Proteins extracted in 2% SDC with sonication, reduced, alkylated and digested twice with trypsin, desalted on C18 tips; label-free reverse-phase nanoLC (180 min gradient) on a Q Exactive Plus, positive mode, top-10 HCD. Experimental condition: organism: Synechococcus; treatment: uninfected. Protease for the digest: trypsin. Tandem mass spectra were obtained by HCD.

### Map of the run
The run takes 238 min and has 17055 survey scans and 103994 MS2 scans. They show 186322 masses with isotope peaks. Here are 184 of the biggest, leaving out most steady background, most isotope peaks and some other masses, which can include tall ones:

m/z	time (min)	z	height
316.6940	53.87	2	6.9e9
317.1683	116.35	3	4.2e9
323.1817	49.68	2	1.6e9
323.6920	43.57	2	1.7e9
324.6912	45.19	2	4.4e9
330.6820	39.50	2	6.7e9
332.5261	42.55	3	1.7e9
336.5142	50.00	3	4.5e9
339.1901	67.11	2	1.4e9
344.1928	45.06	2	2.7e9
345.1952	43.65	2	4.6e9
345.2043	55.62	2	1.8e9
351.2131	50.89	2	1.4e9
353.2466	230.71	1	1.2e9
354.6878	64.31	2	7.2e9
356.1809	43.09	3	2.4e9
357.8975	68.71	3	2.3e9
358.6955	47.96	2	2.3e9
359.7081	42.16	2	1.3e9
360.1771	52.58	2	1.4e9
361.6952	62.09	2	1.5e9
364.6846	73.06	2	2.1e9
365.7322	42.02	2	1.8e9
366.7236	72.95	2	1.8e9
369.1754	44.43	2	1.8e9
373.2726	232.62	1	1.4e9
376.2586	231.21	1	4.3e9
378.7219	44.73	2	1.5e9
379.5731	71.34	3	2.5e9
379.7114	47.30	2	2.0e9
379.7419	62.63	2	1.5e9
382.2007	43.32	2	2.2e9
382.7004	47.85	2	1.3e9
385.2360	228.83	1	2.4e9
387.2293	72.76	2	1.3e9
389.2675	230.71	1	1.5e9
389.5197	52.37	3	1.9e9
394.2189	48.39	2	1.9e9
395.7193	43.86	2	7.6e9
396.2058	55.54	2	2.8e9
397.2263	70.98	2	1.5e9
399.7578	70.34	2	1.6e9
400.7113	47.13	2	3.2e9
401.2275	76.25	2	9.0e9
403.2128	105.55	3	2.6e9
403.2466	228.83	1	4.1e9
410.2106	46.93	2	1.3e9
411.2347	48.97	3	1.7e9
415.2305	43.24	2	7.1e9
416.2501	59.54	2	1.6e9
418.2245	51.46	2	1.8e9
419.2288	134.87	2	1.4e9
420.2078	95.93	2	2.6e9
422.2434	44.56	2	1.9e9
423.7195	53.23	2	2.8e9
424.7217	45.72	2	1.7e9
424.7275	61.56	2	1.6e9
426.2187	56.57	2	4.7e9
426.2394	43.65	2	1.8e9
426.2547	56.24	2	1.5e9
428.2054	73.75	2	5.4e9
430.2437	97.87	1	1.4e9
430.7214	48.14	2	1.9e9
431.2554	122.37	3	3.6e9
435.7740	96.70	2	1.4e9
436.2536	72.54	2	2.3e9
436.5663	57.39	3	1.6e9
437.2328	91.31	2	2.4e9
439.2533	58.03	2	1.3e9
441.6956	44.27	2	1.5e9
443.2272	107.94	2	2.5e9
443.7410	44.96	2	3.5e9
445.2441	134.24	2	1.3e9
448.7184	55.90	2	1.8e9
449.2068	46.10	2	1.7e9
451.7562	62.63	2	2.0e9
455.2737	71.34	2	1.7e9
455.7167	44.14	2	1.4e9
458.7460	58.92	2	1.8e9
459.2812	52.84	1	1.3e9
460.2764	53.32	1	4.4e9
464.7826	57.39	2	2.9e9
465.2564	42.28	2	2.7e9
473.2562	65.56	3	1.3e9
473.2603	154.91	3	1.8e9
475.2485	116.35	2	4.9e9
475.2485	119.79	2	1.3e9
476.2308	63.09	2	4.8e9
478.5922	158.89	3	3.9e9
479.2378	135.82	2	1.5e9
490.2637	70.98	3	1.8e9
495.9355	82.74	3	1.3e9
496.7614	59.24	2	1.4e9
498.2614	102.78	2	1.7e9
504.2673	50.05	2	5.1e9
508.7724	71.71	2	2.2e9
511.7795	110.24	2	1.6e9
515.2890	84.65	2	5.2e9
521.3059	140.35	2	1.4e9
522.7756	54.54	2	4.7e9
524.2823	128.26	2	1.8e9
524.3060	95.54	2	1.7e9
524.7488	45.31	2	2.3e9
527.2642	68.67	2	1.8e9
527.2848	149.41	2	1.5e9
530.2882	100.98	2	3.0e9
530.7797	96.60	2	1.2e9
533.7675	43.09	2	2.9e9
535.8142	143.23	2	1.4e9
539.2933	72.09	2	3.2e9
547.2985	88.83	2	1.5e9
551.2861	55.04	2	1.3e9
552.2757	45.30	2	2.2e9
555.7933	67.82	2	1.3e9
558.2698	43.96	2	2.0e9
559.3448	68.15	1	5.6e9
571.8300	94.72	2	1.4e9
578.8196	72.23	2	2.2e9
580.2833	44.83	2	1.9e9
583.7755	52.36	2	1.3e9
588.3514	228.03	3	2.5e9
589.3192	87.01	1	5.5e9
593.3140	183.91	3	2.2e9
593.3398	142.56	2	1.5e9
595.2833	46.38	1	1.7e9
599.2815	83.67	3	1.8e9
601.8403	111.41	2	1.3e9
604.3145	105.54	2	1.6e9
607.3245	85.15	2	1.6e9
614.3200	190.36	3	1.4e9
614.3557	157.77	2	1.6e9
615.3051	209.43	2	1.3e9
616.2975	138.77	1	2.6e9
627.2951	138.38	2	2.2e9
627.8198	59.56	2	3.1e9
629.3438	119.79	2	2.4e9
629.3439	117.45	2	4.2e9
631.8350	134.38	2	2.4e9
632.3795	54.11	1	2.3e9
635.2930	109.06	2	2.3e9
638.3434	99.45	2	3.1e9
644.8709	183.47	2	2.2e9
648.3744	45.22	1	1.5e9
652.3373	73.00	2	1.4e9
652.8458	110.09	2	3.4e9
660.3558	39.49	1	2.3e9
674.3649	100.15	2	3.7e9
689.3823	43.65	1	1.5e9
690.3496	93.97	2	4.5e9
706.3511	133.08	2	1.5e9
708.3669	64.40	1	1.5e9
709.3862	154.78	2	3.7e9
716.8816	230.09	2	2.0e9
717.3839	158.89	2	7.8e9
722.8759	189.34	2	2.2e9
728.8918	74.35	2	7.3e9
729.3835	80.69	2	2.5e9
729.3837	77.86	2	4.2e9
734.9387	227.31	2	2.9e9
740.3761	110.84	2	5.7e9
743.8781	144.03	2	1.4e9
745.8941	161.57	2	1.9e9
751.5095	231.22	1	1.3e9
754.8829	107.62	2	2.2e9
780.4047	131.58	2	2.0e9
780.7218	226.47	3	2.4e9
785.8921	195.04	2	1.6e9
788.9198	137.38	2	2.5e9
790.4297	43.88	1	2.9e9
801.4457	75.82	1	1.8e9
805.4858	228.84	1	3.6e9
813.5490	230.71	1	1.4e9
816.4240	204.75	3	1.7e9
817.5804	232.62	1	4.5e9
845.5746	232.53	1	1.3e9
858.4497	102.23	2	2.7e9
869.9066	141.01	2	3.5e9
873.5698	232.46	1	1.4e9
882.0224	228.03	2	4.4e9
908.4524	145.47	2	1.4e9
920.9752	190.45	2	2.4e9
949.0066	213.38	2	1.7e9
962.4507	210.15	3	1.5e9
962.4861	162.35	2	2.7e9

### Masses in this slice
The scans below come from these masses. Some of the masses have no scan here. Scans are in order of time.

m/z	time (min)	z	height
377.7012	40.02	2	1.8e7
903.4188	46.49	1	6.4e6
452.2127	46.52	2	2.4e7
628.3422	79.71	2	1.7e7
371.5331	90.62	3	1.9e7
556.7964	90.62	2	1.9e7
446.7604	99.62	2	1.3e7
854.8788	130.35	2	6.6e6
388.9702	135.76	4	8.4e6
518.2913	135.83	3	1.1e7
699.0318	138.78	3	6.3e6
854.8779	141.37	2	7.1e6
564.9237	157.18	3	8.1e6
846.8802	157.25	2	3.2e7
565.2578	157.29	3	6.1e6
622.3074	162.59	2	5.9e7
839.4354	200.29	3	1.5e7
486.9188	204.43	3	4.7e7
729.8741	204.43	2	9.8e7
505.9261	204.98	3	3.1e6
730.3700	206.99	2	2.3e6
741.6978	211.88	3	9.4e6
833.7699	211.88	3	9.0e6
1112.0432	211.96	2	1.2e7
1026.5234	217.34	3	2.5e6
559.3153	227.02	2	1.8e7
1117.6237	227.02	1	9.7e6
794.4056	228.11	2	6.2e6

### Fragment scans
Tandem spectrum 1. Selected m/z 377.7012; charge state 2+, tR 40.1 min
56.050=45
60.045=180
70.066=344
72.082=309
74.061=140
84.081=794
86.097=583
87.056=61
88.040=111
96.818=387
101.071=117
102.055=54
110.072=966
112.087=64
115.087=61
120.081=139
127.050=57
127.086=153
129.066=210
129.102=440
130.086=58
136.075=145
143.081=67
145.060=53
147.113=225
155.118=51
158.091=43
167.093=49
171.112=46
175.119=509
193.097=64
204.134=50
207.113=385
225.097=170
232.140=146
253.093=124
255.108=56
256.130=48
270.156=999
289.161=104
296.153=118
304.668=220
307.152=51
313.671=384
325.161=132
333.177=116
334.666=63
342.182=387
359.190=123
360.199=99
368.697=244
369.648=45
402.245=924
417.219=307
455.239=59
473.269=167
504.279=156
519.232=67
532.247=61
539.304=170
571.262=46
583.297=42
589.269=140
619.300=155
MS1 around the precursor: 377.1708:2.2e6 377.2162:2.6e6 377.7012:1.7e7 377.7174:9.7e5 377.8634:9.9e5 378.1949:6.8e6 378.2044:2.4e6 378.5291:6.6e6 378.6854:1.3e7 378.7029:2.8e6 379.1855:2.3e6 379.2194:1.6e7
Peak identities: 175.119: y1 +R, 232.140: y2 +G, 539.304: y5 +LGH, 270.156: y5^2, 313.671: y6^2 +S, 158.091: y1-17, 304.668: y6-18^2, 101.071: a1, 368.697: precursor-18^2, 60.045: Imm-S, 86.097: Imm-L/I, 110.072: Imm-H, 112.087: Imm-R-17
Peptide matches:
  QSLGHGR	0.25

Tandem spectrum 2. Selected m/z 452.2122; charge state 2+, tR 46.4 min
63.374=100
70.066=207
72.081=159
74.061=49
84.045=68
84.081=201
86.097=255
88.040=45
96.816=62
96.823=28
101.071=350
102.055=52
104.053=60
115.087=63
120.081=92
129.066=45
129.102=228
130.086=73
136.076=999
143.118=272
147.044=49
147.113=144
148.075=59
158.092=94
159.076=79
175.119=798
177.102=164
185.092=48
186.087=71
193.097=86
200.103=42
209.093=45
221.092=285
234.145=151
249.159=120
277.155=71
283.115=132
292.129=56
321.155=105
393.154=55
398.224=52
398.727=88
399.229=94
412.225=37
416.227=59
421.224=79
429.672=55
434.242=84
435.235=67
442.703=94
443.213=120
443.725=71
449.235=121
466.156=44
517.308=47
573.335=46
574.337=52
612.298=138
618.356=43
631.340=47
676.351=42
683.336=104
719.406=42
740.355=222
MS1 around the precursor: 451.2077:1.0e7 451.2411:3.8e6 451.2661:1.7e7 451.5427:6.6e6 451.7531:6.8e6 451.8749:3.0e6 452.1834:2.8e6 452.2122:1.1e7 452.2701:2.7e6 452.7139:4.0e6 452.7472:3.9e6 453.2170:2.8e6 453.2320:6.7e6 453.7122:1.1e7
Peak identities: 147.113: y1 +K, 234.145: y2 +S, 449.235: y4 +SQ, 612.298: y5 +Y, 683.336: y6 +A, 740.355: y7 +G, 221.092: b2 +YG, 292.129: b3 +A, 129.102: y1-18, 130.086: y1-17, 193.097: a2, 443.213: precursor-18^2, 84.045: Imm-Q-17, 84.081: Imm-K-17, 101.071: Imm-Q, 136.076: Imm-Y
Peptide matches:
  YGAYSQSK	0.99

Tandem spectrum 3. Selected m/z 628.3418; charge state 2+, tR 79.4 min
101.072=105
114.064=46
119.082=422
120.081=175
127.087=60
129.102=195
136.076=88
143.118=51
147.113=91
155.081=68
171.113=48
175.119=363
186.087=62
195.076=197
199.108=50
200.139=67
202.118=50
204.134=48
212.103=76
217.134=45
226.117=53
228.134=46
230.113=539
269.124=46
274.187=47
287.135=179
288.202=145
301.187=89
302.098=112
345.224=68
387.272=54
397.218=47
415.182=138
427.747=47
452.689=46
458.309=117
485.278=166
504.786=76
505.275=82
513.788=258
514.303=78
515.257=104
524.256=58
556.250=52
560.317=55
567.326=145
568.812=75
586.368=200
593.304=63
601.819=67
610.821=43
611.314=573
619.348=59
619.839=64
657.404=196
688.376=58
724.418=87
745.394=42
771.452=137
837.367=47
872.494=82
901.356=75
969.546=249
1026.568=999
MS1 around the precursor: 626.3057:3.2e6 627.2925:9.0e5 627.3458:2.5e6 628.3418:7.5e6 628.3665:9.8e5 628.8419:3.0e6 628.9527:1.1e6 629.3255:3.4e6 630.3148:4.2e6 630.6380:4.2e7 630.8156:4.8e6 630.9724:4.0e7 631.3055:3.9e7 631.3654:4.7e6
Peak identities: 175.119: y1 +R, 288.202: y2 +L, 387.272: y3 +V, 458.309: y4 +A, 586.368: y5 +Q, 657.404: y6 +A, 771.452: y7 +N, 872.494: y8 +T, 969.546: y9 +P, 485.278: y9^2, 1026.568: y10 +G, 513.788: y10^2, 230.113: b2 +TQ, 287.135: b3 +G, 427.747: y8-18^2, 504.786: y10-18^2, 505.275: y10-17^2, 568.812: y11-18^2, 212.103: b2-18, 269.124: b3-18, 202.118: a2, 127.087: internal GP-28, 143.118: internal AV-28, 155.081: internal GP, 171.113: internal AV, 186.087: internal QG, 199.108: internal PT, 101.072: Imm-Q
Peptide matches:
  TQGPTNAQAVLR	0.99

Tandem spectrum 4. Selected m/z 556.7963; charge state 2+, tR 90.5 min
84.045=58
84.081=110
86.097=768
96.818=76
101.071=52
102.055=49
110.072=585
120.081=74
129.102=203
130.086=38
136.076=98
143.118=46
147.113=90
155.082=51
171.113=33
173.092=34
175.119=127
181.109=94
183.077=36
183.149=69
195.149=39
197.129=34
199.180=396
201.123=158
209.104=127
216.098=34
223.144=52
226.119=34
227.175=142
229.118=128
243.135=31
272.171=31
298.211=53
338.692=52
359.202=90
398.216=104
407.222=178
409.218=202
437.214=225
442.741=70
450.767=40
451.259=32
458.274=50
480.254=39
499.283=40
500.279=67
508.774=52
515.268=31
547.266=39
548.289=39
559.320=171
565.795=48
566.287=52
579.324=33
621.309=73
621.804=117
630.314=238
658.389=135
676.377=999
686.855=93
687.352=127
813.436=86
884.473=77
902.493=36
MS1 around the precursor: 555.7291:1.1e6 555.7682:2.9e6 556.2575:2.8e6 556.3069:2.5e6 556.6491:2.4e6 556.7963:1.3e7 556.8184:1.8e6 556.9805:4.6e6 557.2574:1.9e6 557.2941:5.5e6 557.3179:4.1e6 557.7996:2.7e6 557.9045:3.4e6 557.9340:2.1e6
Peak identities: 175.119: y1 +R, 480.254: y4 +FTG, 579.324: y5 +V, 676.377: y6 +P, 338.692: y6^2, 813.436: y7 +H, 407.222: y7^2, 884.473: y8 +A, 442.741: y8^2, 499.283: y9^2 +I, 229.118: b2 +DI, 437.214: b4 +AH, 398.216: y7-18^2, 201.123: a2, 409.218: a4, 181.109: internal AH-28, 197.129: internal PV, 209.104: internal AH, 86.097: Imm-L/I, 110.072: Imm-H, 120.081: Imm-F
Peptide matches:
  DIAHPVFTGR	0.99

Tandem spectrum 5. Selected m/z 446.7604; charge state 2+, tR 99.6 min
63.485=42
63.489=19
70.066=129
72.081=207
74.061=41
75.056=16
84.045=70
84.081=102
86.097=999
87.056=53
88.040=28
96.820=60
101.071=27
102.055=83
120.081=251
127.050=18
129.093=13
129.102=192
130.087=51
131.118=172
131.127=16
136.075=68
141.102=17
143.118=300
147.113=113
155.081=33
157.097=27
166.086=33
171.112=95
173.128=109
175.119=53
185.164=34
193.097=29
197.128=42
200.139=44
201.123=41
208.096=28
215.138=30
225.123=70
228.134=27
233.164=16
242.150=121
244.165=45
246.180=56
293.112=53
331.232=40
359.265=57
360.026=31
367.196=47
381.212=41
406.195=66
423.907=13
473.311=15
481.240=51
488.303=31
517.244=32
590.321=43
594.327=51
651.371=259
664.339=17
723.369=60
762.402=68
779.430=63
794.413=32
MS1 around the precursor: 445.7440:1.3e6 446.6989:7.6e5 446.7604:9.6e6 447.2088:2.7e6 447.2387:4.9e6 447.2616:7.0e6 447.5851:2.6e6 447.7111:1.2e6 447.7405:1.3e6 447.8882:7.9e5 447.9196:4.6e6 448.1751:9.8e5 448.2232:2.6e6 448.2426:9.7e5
Peak identities: 147.113: y1 +K, 246.180: y2 +V, 359.265: y3 +L, 488.303: y4 +E, 651.371: y5 +Y, 779.430: y6 +Q, 242.150: b2 +LQ, 129.102: y1-18, 130.087: y1-17, 762.402: y6-17, 381.212: y6-18^2, 225.123: b2-17, 293.112: internal YE, 406.195: internal YEL, 72.081: Imm-V, 84.045: Imm-E-18, 84.081: Imm-K-17, 86.097: Imm-L/I, 101.071: Imm-Q, 102.055: Imm-E, 136.075: Imm-Y
Peptide matches:
  LQYELVK	0.99

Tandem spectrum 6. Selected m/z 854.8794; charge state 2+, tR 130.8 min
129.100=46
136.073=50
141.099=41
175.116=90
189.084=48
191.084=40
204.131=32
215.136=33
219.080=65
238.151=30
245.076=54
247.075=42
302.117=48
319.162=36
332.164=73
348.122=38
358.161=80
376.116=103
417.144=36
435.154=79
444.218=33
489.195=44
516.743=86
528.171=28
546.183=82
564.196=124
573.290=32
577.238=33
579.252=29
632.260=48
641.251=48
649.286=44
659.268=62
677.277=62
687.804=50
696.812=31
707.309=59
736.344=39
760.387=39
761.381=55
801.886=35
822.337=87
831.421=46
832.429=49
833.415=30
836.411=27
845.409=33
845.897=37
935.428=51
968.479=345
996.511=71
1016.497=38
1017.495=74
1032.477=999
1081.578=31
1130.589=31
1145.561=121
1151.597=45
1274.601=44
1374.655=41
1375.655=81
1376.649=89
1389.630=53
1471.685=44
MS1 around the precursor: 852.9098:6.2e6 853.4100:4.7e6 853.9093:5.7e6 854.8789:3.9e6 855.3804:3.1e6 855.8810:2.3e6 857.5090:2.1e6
Peak identities: 175.116: y1 +R, 579.252: y5, 707.309: y6 +Q, 822.337: y7 +D, 935.428: y8 +I, 1032.477: y9 +P, 516.743: y9^2, 1145.561: y10 +L, 573.290: y10^2, 1274.601: y11 +E, 1389.630: y12 +D, 189.084: b2 +ST, 435.154: b4 +MD, 564.196: b5 +E, 677.277: b6 +L, 444.218: y4-64, 968.479: y9-64, 302.117: b3-18, 417.144: b4-18, 546.183: b5-18, 659.268: b6-18, 649.286: a6, 191.084: internal AM(+15.99)-28, 219.080: internal AM(+15.99), 245.076: internal DE, 247.075: internal MD, 348.122: internal TMD, 358.161: internal DEL, 376.116: internal MDE
Peptide matches:
  STMDELPIDQAM(+15.99)ADR	0.99

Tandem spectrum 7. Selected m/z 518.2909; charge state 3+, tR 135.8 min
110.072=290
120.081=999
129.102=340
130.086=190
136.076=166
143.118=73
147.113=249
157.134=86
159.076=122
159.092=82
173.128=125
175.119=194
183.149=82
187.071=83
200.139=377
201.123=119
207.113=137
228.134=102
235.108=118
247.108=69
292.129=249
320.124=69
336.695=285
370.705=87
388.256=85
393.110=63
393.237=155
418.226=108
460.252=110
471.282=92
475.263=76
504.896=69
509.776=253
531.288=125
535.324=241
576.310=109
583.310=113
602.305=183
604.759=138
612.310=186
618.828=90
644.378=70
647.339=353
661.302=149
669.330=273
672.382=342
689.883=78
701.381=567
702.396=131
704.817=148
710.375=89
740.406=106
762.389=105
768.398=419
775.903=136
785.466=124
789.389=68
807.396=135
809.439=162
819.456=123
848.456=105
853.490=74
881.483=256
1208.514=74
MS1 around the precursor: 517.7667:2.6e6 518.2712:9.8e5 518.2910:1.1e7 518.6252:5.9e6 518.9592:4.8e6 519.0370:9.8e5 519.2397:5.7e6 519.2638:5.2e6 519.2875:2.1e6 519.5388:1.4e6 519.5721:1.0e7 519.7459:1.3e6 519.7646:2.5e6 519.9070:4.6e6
Peak identities: 147.113: y1 +K, 388.256: y4 +AGL, 535.324: y5 +F, 672.382: y6 +H, 336.695: y6^2, 785.466: y7 +I, 393.237: y7^2, 471.282: y9^2 +GV, 612.310: b6, 669.330: b7 +G, 768.398: b8 +V, 881.483: b9 +I, 509.776: b10^2 +H, 583.310: b11^2 +F, 618.828: b12^2 +A, 647.339: b13^2 +G, 129.102: y1-18, 130.086: y1-17, 740.406: a8, 853.490: a9, 110.072: Imm-H, 120.081: Imm-F
Peptide matches:
  SGRPVDGVIHFAGLK	0.99
Probably mixed in: FSIDDTDWTGDRK (3+), giving 235.108: b2, 475.263: y4, 576.310: y5, 762.389: y6, 1208.514: y10

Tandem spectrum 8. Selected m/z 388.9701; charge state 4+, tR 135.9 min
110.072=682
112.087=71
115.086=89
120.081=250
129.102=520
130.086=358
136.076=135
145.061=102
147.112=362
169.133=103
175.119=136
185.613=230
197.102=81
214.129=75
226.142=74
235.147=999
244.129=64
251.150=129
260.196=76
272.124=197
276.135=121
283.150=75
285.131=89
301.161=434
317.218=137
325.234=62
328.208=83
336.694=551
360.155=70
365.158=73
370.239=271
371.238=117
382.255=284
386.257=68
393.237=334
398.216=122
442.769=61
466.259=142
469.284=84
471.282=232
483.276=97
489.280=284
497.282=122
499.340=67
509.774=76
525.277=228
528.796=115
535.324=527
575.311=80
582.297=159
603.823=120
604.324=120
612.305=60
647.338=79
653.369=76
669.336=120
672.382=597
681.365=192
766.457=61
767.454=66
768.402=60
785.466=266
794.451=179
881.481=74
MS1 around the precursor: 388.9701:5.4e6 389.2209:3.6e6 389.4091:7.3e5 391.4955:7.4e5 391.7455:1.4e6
The same neutral mass as scan 7, at another charge and at about the same time. The peaks in common include that scan's b13^2, y1, y5, y6, y6^2, y7, y7^2 and y9^2.
Peak identities: 147.112: y1 +K, 260.196: y2 +L, 317.218: y3 +G, 535.324: y5 +FA, 672.382: y6 +H, 336.694: y6^2, 785.466: y7 +I, 393.237: y7^2, 442.769: y8^2 +V, 471.282: y9^2 +G, 528.796: y10^2 +D, 489.280: y14^3, 145.061: b2 +SG, 301.161: b3 +R, 398.216: b4 +P, 497.282: b5 +V, 612.305: b6 +D, 669.336: b7 +G, 768.402: b8 +V, 881.481: b9 +I, 509.774: b10^2 +H, 647.338: b13^2 +FAG, 129.102: y1-18, 130.086: y1-17, 283.150: b3-18, 469.284: a5, 214.129: internal GR, 251.150: internal IH, 272.124: internal VDG, 276.135: internal FAG, 110.072: Imm-H, 112.087: Imm-R-17, 120.081: Imm-F
Peptide matches:
  SGRPVDGVIHFAGLK	0.99

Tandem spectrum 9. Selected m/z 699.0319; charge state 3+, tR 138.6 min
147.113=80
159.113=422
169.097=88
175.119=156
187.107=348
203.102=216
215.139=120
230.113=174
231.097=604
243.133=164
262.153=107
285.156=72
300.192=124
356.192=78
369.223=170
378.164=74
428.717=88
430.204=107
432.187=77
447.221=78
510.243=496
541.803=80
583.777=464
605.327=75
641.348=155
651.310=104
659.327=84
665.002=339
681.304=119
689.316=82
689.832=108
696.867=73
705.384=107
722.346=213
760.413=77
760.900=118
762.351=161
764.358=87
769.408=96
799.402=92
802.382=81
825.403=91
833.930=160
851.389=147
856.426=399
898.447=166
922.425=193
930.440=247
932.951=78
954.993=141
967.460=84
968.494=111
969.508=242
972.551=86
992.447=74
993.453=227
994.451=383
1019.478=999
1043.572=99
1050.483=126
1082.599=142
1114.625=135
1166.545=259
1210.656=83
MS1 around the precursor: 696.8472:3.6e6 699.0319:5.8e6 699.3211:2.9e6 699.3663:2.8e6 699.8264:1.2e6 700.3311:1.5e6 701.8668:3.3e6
Peak identities: 175.119: y1 +R, 262.153: y2 +S, 605.327: y5 +TLE, 799.402: y7 +GH, 856.426: y8 +G, 428.717: y8^2, 969.508: y9 +I, 1082.599: y10 +L, 541.803: y10^2, 1210.656: y11 +Q, 641.348: y12^2 +A, 705.384: y13^2 +Q, 769.408: y14^2 +Q, 833.930: y15^2 +E, 898.447: y16^2 +E, 954.993: y17^2 +L, 187.107: b2 +SV, 300.192: b3 +L, 696.867: y13-17^2, 760.900: y14-17^2, 169.097: b2-18, 159.113: a2
Peptide matches:
  SVLEEQQAQLIGGHTLESR	0.99
Probably mixed in: TQFPAEAAEFER (2+), giving 230.113: b2, 651.310: y5, 722.346: y6, 851.389: y7, 922.425: y8, 1019.478: y9, 1166.545: y10

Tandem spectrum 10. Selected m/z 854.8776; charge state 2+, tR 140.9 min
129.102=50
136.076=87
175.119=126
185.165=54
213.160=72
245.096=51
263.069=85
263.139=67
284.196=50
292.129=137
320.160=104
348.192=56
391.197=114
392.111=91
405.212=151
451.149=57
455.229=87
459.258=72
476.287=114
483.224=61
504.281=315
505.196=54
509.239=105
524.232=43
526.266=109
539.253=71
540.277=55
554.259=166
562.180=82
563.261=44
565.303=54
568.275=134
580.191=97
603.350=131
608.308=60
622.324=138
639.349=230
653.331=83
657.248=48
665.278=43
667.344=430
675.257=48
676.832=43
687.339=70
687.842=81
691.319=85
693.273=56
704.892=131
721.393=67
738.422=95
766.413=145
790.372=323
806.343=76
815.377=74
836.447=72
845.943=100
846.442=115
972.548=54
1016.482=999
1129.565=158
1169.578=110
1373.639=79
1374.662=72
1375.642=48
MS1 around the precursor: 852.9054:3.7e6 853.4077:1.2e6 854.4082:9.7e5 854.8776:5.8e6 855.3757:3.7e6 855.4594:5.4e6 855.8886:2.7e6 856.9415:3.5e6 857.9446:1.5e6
Peak identities: 175.119: y1 +R, 563.261: y5, 691.319: y6 +Q, 806.343: y7 +D, 1016.482: y9 +PI, 1129.565: y10 +L, 1373.639: y12 +DE, 451.149: b4, 580.191: b5 +E, 693.273: b6 +L, 562.180: b5-18, 665.278: a6, 392.111: internal M(+15.99)DE, 505.196: internal M(+15.99)DEL
Peptide matches:
  STM(+15.99)DELPIDQAMADR	0.99

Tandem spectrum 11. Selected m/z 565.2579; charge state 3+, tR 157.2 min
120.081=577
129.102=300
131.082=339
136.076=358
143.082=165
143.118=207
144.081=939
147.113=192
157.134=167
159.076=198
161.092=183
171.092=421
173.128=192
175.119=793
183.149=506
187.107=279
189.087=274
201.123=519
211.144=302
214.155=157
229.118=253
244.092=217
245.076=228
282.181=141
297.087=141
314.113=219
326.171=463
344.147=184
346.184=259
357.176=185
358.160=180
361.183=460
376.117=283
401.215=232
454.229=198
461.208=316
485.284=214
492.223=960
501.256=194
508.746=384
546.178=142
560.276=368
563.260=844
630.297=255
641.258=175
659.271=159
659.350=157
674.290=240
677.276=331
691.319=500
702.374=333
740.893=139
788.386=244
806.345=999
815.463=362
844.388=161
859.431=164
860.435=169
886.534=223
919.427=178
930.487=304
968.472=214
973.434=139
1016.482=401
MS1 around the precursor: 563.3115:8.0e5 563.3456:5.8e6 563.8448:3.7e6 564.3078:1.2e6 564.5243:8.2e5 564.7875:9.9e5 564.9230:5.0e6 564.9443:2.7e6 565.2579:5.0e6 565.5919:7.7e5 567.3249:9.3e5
Peak identities: 175.119: y1 +R, 361.183: y3 +AD, 492.223: y4 +M, 563.260: y5 +A, 691.319: y6 +Q, 806.345: y7 +D, 919.427: y8 +I, 1016.482: y9 +P, 508.746: y9^2, 189.087: b2 +ST, 677.276: b6, 674.290: y6-17, 659.271: b6-18, 161.092: a2, 326.171: internal PID, 357.176: internal IDQ, 358.160: internal DEL, 376.117: internal MDE, 454.229: internal PIDQ
Peptide matches:
  STMDELPIDQAMADR at M+1	0.99

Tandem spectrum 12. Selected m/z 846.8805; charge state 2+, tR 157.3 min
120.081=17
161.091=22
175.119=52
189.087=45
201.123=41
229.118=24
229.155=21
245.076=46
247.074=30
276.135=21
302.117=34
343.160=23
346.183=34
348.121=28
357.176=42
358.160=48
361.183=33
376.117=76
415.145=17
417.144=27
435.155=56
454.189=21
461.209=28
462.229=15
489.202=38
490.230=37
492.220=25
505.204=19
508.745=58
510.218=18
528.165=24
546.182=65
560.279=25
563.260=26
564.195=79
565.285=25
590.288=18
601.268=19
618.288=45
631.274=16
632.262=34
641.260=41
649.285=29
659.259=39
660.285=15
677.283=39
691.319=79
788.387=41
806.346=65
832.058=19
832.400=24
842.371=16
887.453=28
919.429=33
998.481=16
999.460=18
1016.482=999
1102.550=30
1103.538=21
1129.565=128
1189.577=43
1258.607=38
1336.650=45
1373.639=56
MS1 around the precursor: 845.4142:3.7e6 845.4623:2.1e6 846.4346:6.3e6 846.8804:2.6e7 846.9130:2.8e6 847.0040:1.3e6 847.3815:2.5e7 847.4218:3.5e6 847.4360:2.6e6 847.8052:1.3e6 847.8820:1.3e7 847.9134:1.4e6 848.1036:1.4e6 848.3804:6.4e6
Relative to scan 10, this peptide measures about 15.99 Da lighter. Shared peaks include scan 10's y1, y5, y6, y7, y9, y10 and y12. Shifted by that mass: that scan's b4 to 435.155, b5 to 564.195, b6 to 677.283.
Peak identities: 175.119: y1 +R, 361.183: y3 +AD, 492.220: y4 +M, 563.260: y5 +A, 691.319: y6 +Q, 806.346: y7 +D, 919.429: y8 +I, 1016.482: y9 +P, 508.745: y9^2, 1129.565: y10 +L, 565.285: y10^2, 1258.607: y11 +E, 1373.639: y12 +D, 189.087: b2 +ST, 435.155: b4 +MD, 564.195: b5 +E, 677.283: b6 +L, 998.481: y9-18, 999.460: y9-17, 302.117: b3-18, 417.144: b4-18, 546.182: b5-18, 161.091: a2, 649.285: a6, 245.076: internal DE, 247.074: internal MD, 348.121: internal TMD, 358.160: internal DEL, 376.117: internal MDE, 489.202: internal MDEL
Peptide matches:
  STMDELPIDQAMADR	0.99
Probably mixed in: DLQFSSQVEVVDGNR (2+), giving 229.118: b2, 346.183: y3, 357.176: b3, 461.209: y4, 560.279: y5, 788.387: y7, 887.453: y8, 1102.550: y10, 1189.577: y11, 1336.650: y12

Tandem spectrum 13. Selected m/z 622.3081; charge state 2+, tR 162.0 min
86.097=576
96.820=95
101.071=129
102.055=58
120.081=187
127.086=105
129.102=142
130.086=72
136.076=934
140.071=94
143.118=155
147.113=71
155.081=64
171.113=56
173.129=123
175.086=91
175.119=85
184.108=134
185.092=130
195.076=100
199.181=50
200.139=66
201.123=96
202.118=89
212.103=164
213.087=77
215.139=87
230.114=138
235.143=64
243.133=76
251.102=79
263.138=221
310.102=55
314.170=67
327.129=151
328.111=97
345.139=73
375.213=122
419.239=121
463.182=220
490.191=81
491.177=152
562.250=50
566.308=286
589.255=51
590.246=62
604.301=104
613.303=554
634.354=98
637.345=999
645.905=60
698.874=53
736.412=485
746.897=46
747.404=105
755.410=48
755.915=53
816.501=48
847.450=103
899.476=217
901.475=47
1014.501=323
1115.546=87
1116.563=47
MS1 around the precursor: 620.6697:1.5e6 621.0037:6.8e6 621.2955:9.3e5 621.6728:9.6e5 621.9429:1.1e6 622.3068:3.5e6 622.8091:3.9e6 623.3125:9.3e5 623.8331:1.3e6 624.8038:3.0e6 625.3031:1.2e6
Peak identities: 263.138: y2 +PF, 419.239: y3 +R, 566.308: y4 +F, 637.345: y5 +A, 736.412: y6 +V, 899.476: y7 +Y, 1014.501: y8 +D, 1115.546: y9 +T, 230.114: b2 +QT, 345.139: b3 +D, 212.103: b2-18, 213.087: b2-17, 327.129: b3-18, 328.111: b3-17, 490.191: b4-18, 491.177: b4-17, 589.255: b5-18, 590.246: b5-17, 101.071: a1, 202.118: a2, 613.303: precursor-18^2, 143.118: internal VA-28, 171.113: internal VA, 375.213: internal AFR, 120.081: Imm-F, 136.076: Imm-Y
Peptide matches:
  QTDYVAFRPF	0.99

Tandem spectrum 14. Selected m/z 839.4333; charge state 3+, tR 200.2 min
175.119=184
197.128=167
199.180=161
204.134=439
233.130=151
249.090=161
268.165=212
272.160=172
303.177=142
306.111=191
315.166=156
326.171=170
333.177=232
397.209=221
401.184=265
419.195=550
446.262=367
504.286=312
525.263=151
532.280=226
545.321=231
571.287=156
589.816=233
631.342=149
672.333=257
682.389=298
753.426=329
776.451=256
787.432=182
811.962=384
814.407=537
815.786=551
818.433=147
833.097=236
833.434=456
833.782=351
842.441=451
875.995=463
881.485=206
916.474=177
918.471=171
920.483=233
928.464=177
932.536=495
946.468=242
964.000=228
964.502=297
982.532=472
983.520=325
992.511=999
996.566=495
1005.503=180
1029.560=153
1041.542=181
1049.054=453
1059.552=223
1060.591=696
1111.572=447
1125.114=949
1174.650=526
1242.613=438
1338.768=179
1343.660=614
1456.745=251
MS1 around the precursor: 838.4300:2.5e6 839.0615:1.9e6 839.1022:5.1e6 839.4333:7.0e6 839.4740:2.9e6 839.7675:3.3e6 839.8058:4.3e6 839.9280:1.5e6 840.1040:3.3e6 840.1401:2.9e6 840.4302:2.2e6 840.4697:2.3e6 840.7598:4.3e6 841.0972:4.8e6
Peak identities: 204.134: y2 +GK, 333.177: y3 +E, 446.262: y4 +L, 682.389: y6 +HV, 753.426: y7 +A, 881.485: y8 +Q, 982.532: y9 +T, 1111.572: y10 +E, 1242.613: y11 +M, 1343.660: y12 +T, 672.333: y12^2, 1456.745: y13 +L, 842.441: y16^2 +GGL, 920.483: y18^2 +GV, 964.000: y19^2 +S, 992.511: y20^2 +G, 1049.054: y21^2 +I, 272.160: b3 +IGT, 419.195: b4 +M(+15.99), 532.280: b5 +I, 946.468: b11, 1059.552: b12 +L, 315.166: y3-18, 401.184: b4-18, 571.287: b6-18, 814.407: b9-18, 928.464: b11-18, 1041.542: b12-18, 504.286: a5, 918.471: a11, 833.097: precursor-18^3, 833.434: precursor-17^3, 249.090: internal TM(+15.99), 306.111: internal GTM(+15.99), 964.502: y19^2+i
Peptide matches:
  IGTM(+15.99)IGSGVGGLLTMETQAHVLEGK at M+1	0.99

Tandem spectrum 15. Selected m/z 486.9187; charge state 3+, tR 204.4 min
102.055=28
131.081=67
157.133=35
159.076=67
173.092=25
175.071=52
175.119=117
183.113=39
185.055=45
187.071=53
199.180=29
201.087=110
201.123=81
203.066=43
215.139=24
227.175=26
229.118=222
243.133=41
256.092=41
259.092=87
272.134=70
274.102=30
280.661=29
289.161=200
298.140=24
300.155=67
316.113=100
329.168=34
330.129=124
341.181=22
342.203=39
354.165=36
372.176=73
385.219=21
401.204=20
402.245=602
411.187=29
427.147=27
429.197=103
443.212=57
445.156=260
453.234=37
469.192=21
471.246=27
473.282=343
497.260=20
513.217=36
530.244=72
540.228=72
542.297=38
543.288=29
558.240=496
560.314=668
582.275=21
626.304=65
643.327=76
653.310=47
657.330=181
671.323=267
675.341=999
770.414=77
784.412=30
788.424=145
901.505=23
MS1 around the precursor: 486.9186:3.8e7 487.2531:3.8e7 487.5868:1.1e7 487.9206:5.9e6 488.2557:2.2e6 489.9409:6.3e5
Peak identities: 175.119: y1 +R, 289.161: y2 +N, 402.245: y3 +I, 473.282: y4 +A, 560.314: y5 +S, 280.661: y5^2, 675.341: y6 +D, 788.424: y7 +L, 901.505: y8 +L, 229.118: b2 +ID, 300.155: b3 +A, 429.197: b4 +E, 558.240: b5 +E, 671.323: b6 +L, 784.412: b7 +L, 272.134: y2-17, 385.219: y3-17, 543.288: y5-17, 657.330: y6-18, 329.168: y6-18^2, 770.414: y7-18, 411.187: b4-18, 540.228: b5-18, 653.310: b6-18, 201.123: a2, 401.204: a4, 530.244: a5, 643.327: a6, 131.081: internal SA-28, 159.076: internal SA, 173.092: internal AE-28, 175.071: internal DS-28, 185.055: internal DS-18, 187.071: internal DA, 199.180: internal LL-28, 201.087: internal AE, 203.066: internal DS, 215.139: internal EL-28, 227.175: internal LL, 243.133: internal EL, 256.092: internal DSA-18, 259.092: internal EE, 274.102: internal DSA, 316.113: internal DAE, 330.129: internal AEE, 342.203: internal LLD, 354.165: internal EEL-18, 372.176: internal EEL, 443.212: internal AEEL, 445.156: internal DAEE, 471.246: internal ELLD, 102.055: Imm-E
Peptide matches:
  IDAEELLDSAINR	0.99

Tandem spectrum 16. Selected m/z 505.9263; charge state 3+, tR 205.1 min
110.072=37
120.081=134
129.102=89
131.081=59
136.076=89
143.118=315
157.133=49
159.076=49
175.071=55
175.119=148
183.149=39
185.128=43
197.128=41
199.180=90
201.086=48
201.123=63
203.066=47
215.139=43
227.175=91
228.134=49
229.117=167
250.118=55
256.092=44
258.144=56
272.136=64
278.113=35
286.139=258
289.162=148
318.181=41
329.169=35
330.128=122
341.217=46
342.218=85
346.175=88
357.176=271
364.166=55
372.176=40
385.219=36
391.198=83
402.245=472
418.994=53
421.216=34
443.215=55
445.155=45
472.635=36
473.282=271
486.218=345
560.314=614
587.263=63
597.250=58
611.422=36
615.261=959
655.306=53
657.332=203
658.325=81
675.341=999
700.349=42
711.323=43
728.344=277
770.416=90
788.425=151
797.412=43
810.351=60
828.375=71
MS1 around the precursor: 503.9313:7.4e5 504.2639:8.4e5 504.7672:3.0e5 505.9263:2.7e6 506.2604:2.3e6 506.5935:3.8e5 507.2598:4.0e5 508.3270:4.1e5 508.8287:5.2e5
Relative to scan 15, this peptide measures about 57.02 Da heavier. Recurring here: scan 15's y1, y2, y3, y4, y5, y6 and y7. Shifted by that mass: that scan's b2 to 286.139, b3 to 357.176, b4 to 486.218, b5 to 615.261, b6 to 728.344.
Peak identities: 175.119: y1 +R, 289.162: y2 +N, 402.245: y3 +I, 473.282: y4 +A, 560.314: y5 +S, 675.341: y6 +D, 788.425: y7 +L, 286.139: b2 +(+57.02)-ID, 357.176: b3 +A, 486.218: b4 +E, 615.261: b5 +E, 728.344: b6 +L, 272.136: y2-17, 385.219: y3-17, 657.332: y6-18, 329.169: y6-18^2, 770.416: y7-18, 597.250: b5-18, 143.118: a1, 258.144: a2, 587.263: a5, 700.349: a6, 131.081: internal SA-28, 157.133: internal AI-28, 159.076: internal SA, 175.071: internal DS-28, 185.128: internal AI, 199.180: internal LL-28, 201.086: internal AE, 201.123: internal LD-28, 203.066: internal DS, 227.175: internal LL, 228.134: internal IN, 229.117: internal LD, 330.128: internal AEE, 372.176: internal EEL, 443.215: internal AEEL, 445.155: internal DAEE
Peptide matches:
  (+57.02)-IDAEELLDSAINR	0.70

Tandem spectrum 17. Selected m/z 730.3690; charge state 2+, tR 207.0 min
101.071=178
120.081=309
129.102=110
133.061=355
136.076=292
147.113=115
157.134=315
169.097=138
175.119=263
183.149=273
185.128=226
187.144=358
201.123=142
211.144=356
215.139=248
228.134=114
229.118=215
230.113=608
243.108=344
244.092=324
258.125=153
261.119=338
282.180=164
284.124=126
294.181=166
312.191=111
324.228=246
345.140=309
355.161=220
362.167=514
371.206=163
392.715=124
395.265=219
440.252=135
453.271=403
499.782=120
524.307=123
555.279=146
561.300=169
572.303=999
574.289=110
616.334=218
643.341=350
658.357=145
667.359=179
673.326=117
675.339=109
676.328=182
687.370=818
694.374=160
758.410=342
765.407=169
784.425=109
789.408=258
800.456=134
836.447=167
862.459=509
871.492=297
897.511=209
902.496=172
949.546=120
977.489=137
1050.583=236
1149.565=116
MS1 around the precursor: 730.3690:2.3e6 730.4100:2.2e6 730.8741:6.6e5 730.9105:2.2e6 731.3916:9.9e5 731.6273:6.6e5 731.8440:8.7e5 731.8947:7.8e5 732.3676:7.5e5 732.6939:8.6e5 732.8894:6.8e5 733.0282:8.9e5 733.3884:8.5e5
Relative to scan 15, the neutral mass is about 0.99 Da heavier. The peaks in common include scan 15's b2 and y1. Moved by the same mass: that scan's y5 to 561.300, y6 to 676.328, y7 to 789.408, y8 to 902.496.
Peak identities: 175.119: y1 +R, 561.300: y5, 676.328: y6 +D, 789.408: y7 +L, 902.496: y8 +L, 229.118: b2 +ID, 201.123: a2
Peptide matches:
  IDAEELLDSAIN(+0.98)R	0.75

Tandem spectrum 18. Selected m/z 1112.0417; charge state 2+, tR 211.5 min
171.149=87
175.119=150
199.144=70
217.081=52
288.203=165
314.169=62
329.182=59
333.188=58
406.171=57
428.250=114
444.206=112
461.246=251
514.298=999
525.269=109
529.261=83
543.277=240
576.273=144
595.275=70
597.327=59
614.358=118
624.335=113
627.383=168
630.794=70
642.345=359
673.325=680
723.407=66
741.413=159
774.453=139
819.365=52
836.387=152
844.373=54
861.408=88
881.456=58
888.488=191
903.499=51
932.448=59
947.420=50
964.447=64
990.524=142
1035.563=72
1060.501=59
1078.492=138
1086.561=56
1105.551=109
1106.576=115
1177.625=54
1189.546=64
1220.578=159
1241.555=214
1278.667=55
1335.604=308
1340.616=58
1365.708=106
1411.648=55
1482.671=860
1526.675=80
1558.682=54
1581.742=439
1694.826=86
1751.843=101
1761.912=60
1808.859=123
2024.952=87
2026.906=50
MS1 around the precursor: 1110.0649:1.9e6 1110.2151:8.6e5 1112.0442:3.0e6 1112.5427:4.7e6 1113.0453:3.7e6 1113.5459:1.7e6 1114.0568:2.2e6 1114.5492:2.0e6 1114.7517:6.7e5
Peak identities: 175.119: y1 +R, 288.203: y2 +I, 514.298: y4 +PE, 627.383: y5 +L, 774.453: y6 +F, 903.499: y7 +E, 990.524: y8 +S, 1105.551: y9 +D, 1220.578: y10 +D, 1335.604: y11 +D, 1482.671: y12 +F, 1581.742: y13 +V, 1694.826: y14 +L, 1751.843: y15 +G, 1808.859: y16 +G, 2024.952: y18 +DT, 199.144: b2 +VV, 314.169: b3 +D, 529.261: b6 +TGG, 642.345: b7 +L, 741.413: b8 +V, 888.488: b9 +F, 624.335: b7-18, 723.407: b8-18, 171.149: a2, 217.081: internal DT, 329.182: internal TGGL
Peptide matches:
  VVDTGGLVFDDDSEFLPEIR	0.99

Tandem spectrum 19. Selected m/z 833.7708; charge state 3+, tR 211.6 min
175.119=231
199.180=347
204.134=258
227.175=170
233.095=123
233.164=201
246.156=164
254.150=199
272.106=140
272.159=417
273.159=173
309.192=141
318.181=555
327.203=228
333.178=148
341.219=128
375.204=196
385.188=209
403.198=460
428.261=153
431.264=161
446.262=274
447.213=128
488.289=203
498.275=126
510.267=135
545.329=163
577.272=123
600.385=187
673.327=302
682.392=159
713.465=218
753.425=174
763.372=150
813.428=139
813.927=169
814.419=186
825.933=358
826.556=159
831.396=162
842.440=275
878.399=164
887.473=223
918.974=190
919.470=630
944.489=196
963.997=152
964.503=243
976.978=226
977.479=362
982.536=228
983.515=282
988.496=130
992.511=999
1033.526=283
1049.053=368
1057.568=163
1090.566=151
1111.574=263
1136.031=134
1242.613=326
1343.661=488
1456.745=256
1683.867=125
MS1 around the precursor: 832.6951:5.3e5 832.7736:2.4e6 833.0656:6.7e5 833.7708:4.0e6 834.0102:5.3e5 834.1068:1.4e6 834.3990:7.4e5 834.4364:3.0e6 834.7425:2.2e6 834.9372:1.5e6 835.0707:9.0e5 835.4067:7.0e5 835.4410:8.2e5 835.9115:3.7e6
Peak identities: 204.134: y2 +GK, 333.178: y3 +E, 446.262: y4 +L, 545.329: y5 +V, 682.392: y6 +H, 753.425: y7 +A, 982.536: y9 +TQ, 1111.574: y10 +E, 1242.613: y11 +M, 1343.661: y12 +T, 1456.745: y13 +L, 813.927: y15^2 +GL, 1683.867: y16 +G, 842.440: y16^2, 963.997: y19^2 +SGV, 992.511: y20^2 +G, 1049.053: y21^2 +I, 272.159: b3 +IGT, 403.198: b4 +M, 254.150: b3-18, 385.188: b4-18, 498.275: b5-18, 375.204: a4, 199.180: internal LL-28, 227.175: internal LL, 233.095: internal TM, 327.203: internal VGGL, 341.219: internal GGLL, 964.503: y19^2+i
Peptide matches:
  IGTMIGSGVGGLLTMETQAHVLEGK	0.99

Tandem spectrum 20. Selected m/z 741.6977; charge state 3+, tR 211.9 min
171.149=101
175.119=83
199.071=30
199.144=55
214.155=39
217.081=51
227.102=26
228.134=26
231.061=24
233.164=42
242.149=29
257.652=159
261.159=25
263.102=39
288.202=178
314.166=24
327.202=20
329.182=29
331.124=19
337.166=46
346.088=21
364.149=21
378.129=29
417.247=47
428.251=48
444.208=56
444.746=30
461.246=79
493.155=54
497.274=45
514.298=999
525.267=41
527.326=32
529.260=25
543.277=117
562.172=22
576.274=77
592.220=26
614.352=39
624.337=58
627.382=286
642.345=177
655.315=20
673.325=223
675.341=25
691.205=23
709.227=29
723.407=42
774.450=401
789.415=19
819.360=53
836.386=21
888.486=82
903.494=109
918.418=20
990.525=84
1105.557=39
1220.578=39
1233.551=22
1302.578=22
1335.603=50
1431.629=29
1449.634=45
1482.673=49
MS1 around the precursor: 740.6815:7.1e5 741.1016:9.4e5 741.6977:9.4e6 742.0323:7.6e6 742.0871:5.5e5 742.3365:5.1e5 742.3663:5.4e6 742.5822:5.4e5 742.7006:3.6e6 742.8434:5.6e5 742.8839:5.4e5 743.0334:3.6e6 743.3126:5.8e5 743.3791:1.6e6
The same neutral mass as scan 18, in a different charge state and at about the same time. Shared peaks include scan 18's y5, y6, y7, y8, y9, y10, y11 and y12.
Peak identities: 175.119: y1 +R, 288.202: y2 +I, 417.247: y3 +E, 514.298: y4 +P, 257.652: y4^2, 627.382: y5 +L, 774.450: y6 +F, 903.494: y7 +E, 990.525: y8 +S, 1105.557: y9 +D, 1220.578: y10 +D, 1335.603: y11 +D, 1482.673: y12 +F, 199.144: b2 +VV, 529.260: b6, 642.345: b7 +L, 888.486: b9 +VF, 1233.551: b12 +DDD, 1449.634: b14 +SE, 497.274: y4-17, 624.337: b7-18, 723.407: b8-18, 1302.578: b13-18, 1431.629: b14-18, 171.149: a2, 614.352: a7, 199.071: internal DT-18, 217.081: internal DT, 227.102: internal PE, 228.134: internal GGL, 231.061: internal DD, 233.164: internal FL-28, 261.159: internal FL, 263.102: internal FD, 327.202: internal GGLV, 329.182: internal TGGL, 331.124: internal DTGG, 346.088: internal DDD, 364.149: internal SEF, 378.129: internal FDD, 493.155: internal FDDD
Peptide matches:
  VVDTGGLVFDDDSEFLPEIR	0.99

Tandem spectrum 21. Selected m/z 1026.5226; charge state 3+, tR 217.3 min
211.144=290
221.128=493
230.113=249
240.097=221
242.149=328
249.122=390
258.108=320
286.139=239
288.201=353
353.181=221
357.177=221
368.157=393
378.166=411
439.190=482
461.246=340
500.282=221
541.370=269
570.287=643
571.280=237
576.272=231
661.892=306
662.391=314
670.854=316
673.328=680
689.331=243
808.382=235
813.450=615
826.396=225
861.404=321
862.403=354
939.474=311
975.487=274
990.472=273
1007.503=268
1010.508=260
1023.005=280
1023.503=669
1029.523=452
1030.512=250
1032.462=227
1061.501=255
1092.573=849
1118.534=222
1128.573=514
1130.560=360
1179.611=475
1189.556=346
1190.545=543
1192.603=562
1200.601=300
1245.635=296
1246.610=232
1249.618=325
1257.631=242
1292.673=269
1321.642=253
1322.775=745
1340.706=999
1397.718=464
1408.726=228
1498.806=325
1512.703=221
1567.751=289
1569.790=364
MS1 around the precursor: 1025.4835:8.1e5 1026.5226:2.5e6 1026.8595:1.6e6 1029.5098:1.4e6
Peak identities: 288.201: y2 +LR, 813.450: y7, 1029.523: y9 +SE, 1130.560: y10 +T, 1340.706: y12 +PL, 670.854: y12^2, 1397.718: y13 +G, 1569.790: y15 +AT, 258.108: b2 +EQ, 570.287: b5 +QAL, 1245.635: y24-18^2, 240.097: b2-18, 368.157: b3-18, 439.190: b4-18, 230.113: a2, 357.177: internal DQI
Peptide matches:
  EQQALPGDDQITVLATGPLTSEPLAEDLR	0.90

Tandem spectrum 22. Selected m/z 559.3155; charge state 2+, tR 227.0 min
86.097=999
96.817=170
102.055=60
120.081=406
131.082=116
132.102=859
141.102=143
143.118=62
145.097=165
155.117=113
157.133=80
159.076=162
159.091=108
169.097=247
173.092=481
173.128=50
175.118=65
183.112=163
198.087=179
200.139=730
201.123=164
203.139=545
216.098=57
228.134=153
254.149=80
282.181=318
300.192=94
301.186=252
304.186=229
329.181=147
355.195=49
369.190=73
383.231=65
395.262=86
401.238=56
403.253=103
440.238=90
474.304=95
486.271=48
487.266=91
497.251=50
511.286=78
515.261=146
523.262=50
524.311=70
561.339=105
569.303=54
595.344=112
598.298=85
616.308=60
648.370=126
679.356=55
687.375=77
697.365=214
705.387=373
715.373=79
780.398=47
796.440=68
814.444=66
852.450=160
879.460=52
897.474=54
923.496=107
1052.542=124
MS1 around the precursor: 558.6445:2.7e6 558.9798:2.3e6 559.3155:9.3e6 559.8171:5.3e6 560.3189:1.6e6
Peak identities: 132.102: y1 +L, 203.139: y2 +A, 304.186: y3 +T, 403.253: y4 +V, 159.076: b2 +GT, 216.098: b3 +G, 329.181: b4 +L, 515.261: b5 +W, 616.308: b6 +T, 715.373: b7 +V, 814.444: b8 +V, 198.087: b3-18, 497.251: b5-18, 598.298: b6-18, 697.365: b7-18, 796.440: b8-18, 897.474: b9-18, 131.082: a2, 301.186: a4, 487.266: a5, 145.097: internal TA-28, 173.092: internal TA, 173.128: internal TV-28, 183.112: internal TV-18, 201.123: internal TV, 282.181: internal TVV-18, 300.192: internal TVV, 401.238: internal TVVT, 486.271: internal WTVV, 86.097: Imm-L/I, 159.091: Imm-W
Peptide matches:
  GTGLWTVVTAL	0.99

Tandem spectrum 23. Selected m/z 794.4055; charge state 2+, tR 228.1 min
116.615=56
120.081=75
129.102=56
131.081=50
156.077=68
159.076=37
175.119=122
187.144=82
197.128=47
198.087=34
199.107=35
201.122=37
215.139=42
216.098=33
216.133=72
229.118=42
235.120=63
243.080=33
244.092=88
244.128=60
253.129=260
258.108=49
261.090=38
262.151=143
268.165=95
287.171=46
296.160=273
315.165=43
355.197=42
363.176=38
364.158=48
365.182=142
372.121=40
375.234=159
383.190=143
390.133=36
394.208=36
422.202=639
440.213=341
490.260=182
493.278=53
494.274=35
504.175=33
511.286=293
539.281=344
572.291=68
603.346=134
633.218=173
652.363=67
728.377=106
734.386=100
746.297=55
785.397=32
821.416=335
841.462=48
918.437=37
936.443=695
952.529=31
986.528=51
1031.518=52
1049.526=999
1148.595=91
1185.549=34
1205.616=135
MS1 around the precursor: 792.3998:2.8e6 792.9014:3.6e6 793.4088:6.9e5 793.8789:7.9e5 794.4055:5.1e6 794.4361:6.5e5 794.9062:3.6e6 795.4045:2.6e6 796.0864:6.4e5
Peak identities: 175.119: y1 +R, 262.151: y2 +S, 375.234: y3 +L, 490.260: y4 +D, 603.346: y5 +L, 734.386: y6 +M, 821.416: y7 +S, 936.443: y8 +D, 1049.526: y9 +I, 1148.595: y10 +V, 1205.616: y11 +G, 296.160: b3 +(-17.03)-QLA, 383.190: b4 +S, 440.213: b5 +G, 539.281: b6 +V, 652.363: b7 +I, 918.437: y8-18, 1031.518: y9-18, 365.182: b4-18, 422.202: b5-18, 197.128: a2, 268.165: a3, 355.197: a4, 511.286: a6, 785.397: precursor-18^2, 131.081: internal AS-28, 159.076: internal AS, 198.087: internal ASG-18, 201.122: internal LS, 216.098: internal ASG, 229.118: internal ID, 244.128: internal SGV, 315.165: internal ASGV
Peptide matches:
  (-17.03)-QLASGVIDSMLDLSR	0.99

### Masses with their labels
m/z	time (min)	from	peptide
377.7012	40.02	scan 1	QSLGHGR (only a guess)
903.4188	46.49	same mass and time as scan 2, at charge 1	YGAYSQSK
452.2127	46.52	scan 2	YGAYSQSK
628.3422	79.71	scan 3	TQGPTNAQAVLR
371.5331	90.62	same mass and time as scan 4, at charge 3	DIAHPVFTGR
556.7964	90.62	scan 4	DIAHPVFTGR
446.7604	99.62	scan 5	LQYELVK
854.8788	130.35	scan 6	STMDELPIDQAM(+15.99)ADR
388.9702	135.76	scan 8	SGRPVDGVIHFAGLK
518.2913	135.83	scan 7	SGRPVDGVIHFAGLK
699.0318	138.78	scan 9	SVLEEQQAQLIGGHTLESR
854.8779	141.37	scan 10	STM(+15.99)DELPIDQAMADR
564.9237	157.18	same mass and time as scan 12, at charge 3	STMDELPIDQAMADR
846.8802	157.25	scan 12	STMDELPIDQAMADR
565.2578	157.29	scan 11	STMDELPIDQAMADR at M+1
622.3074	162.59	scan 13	QTDYVAFRPF
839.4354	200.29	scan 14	IGTM(+15.99)IGSGVGGLLTMETQAHVLEGK at M+1
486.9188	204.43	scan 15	IDAEELLDSAINR
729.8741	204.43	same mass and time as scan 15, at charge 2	IDAEELLDSAINR
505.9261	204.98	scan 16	(+57.02)-IDAEELLDSAINR (uncertain)
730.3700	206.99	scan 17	IDAEELLDSAIN(+0.98)R (uncertain)
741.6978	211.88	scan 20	VVDTGGLVFDDDSEFLPEIR
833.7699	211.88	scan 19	IGTMIGSGVGGLLTMETQAHVLEGK
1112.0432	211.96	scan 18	VVDTGGLVFDDDSEFLPEIR
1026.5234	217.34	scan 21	EQQALPGDDQITVLATGPLTSEPLAEDLR
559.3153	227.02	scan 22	GTGLWTVVTAL
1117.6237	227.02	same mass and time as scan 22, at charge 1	GTGLWTVVTAL
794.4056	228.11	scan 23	(-17.03)-QLASGVIDSMLDLSR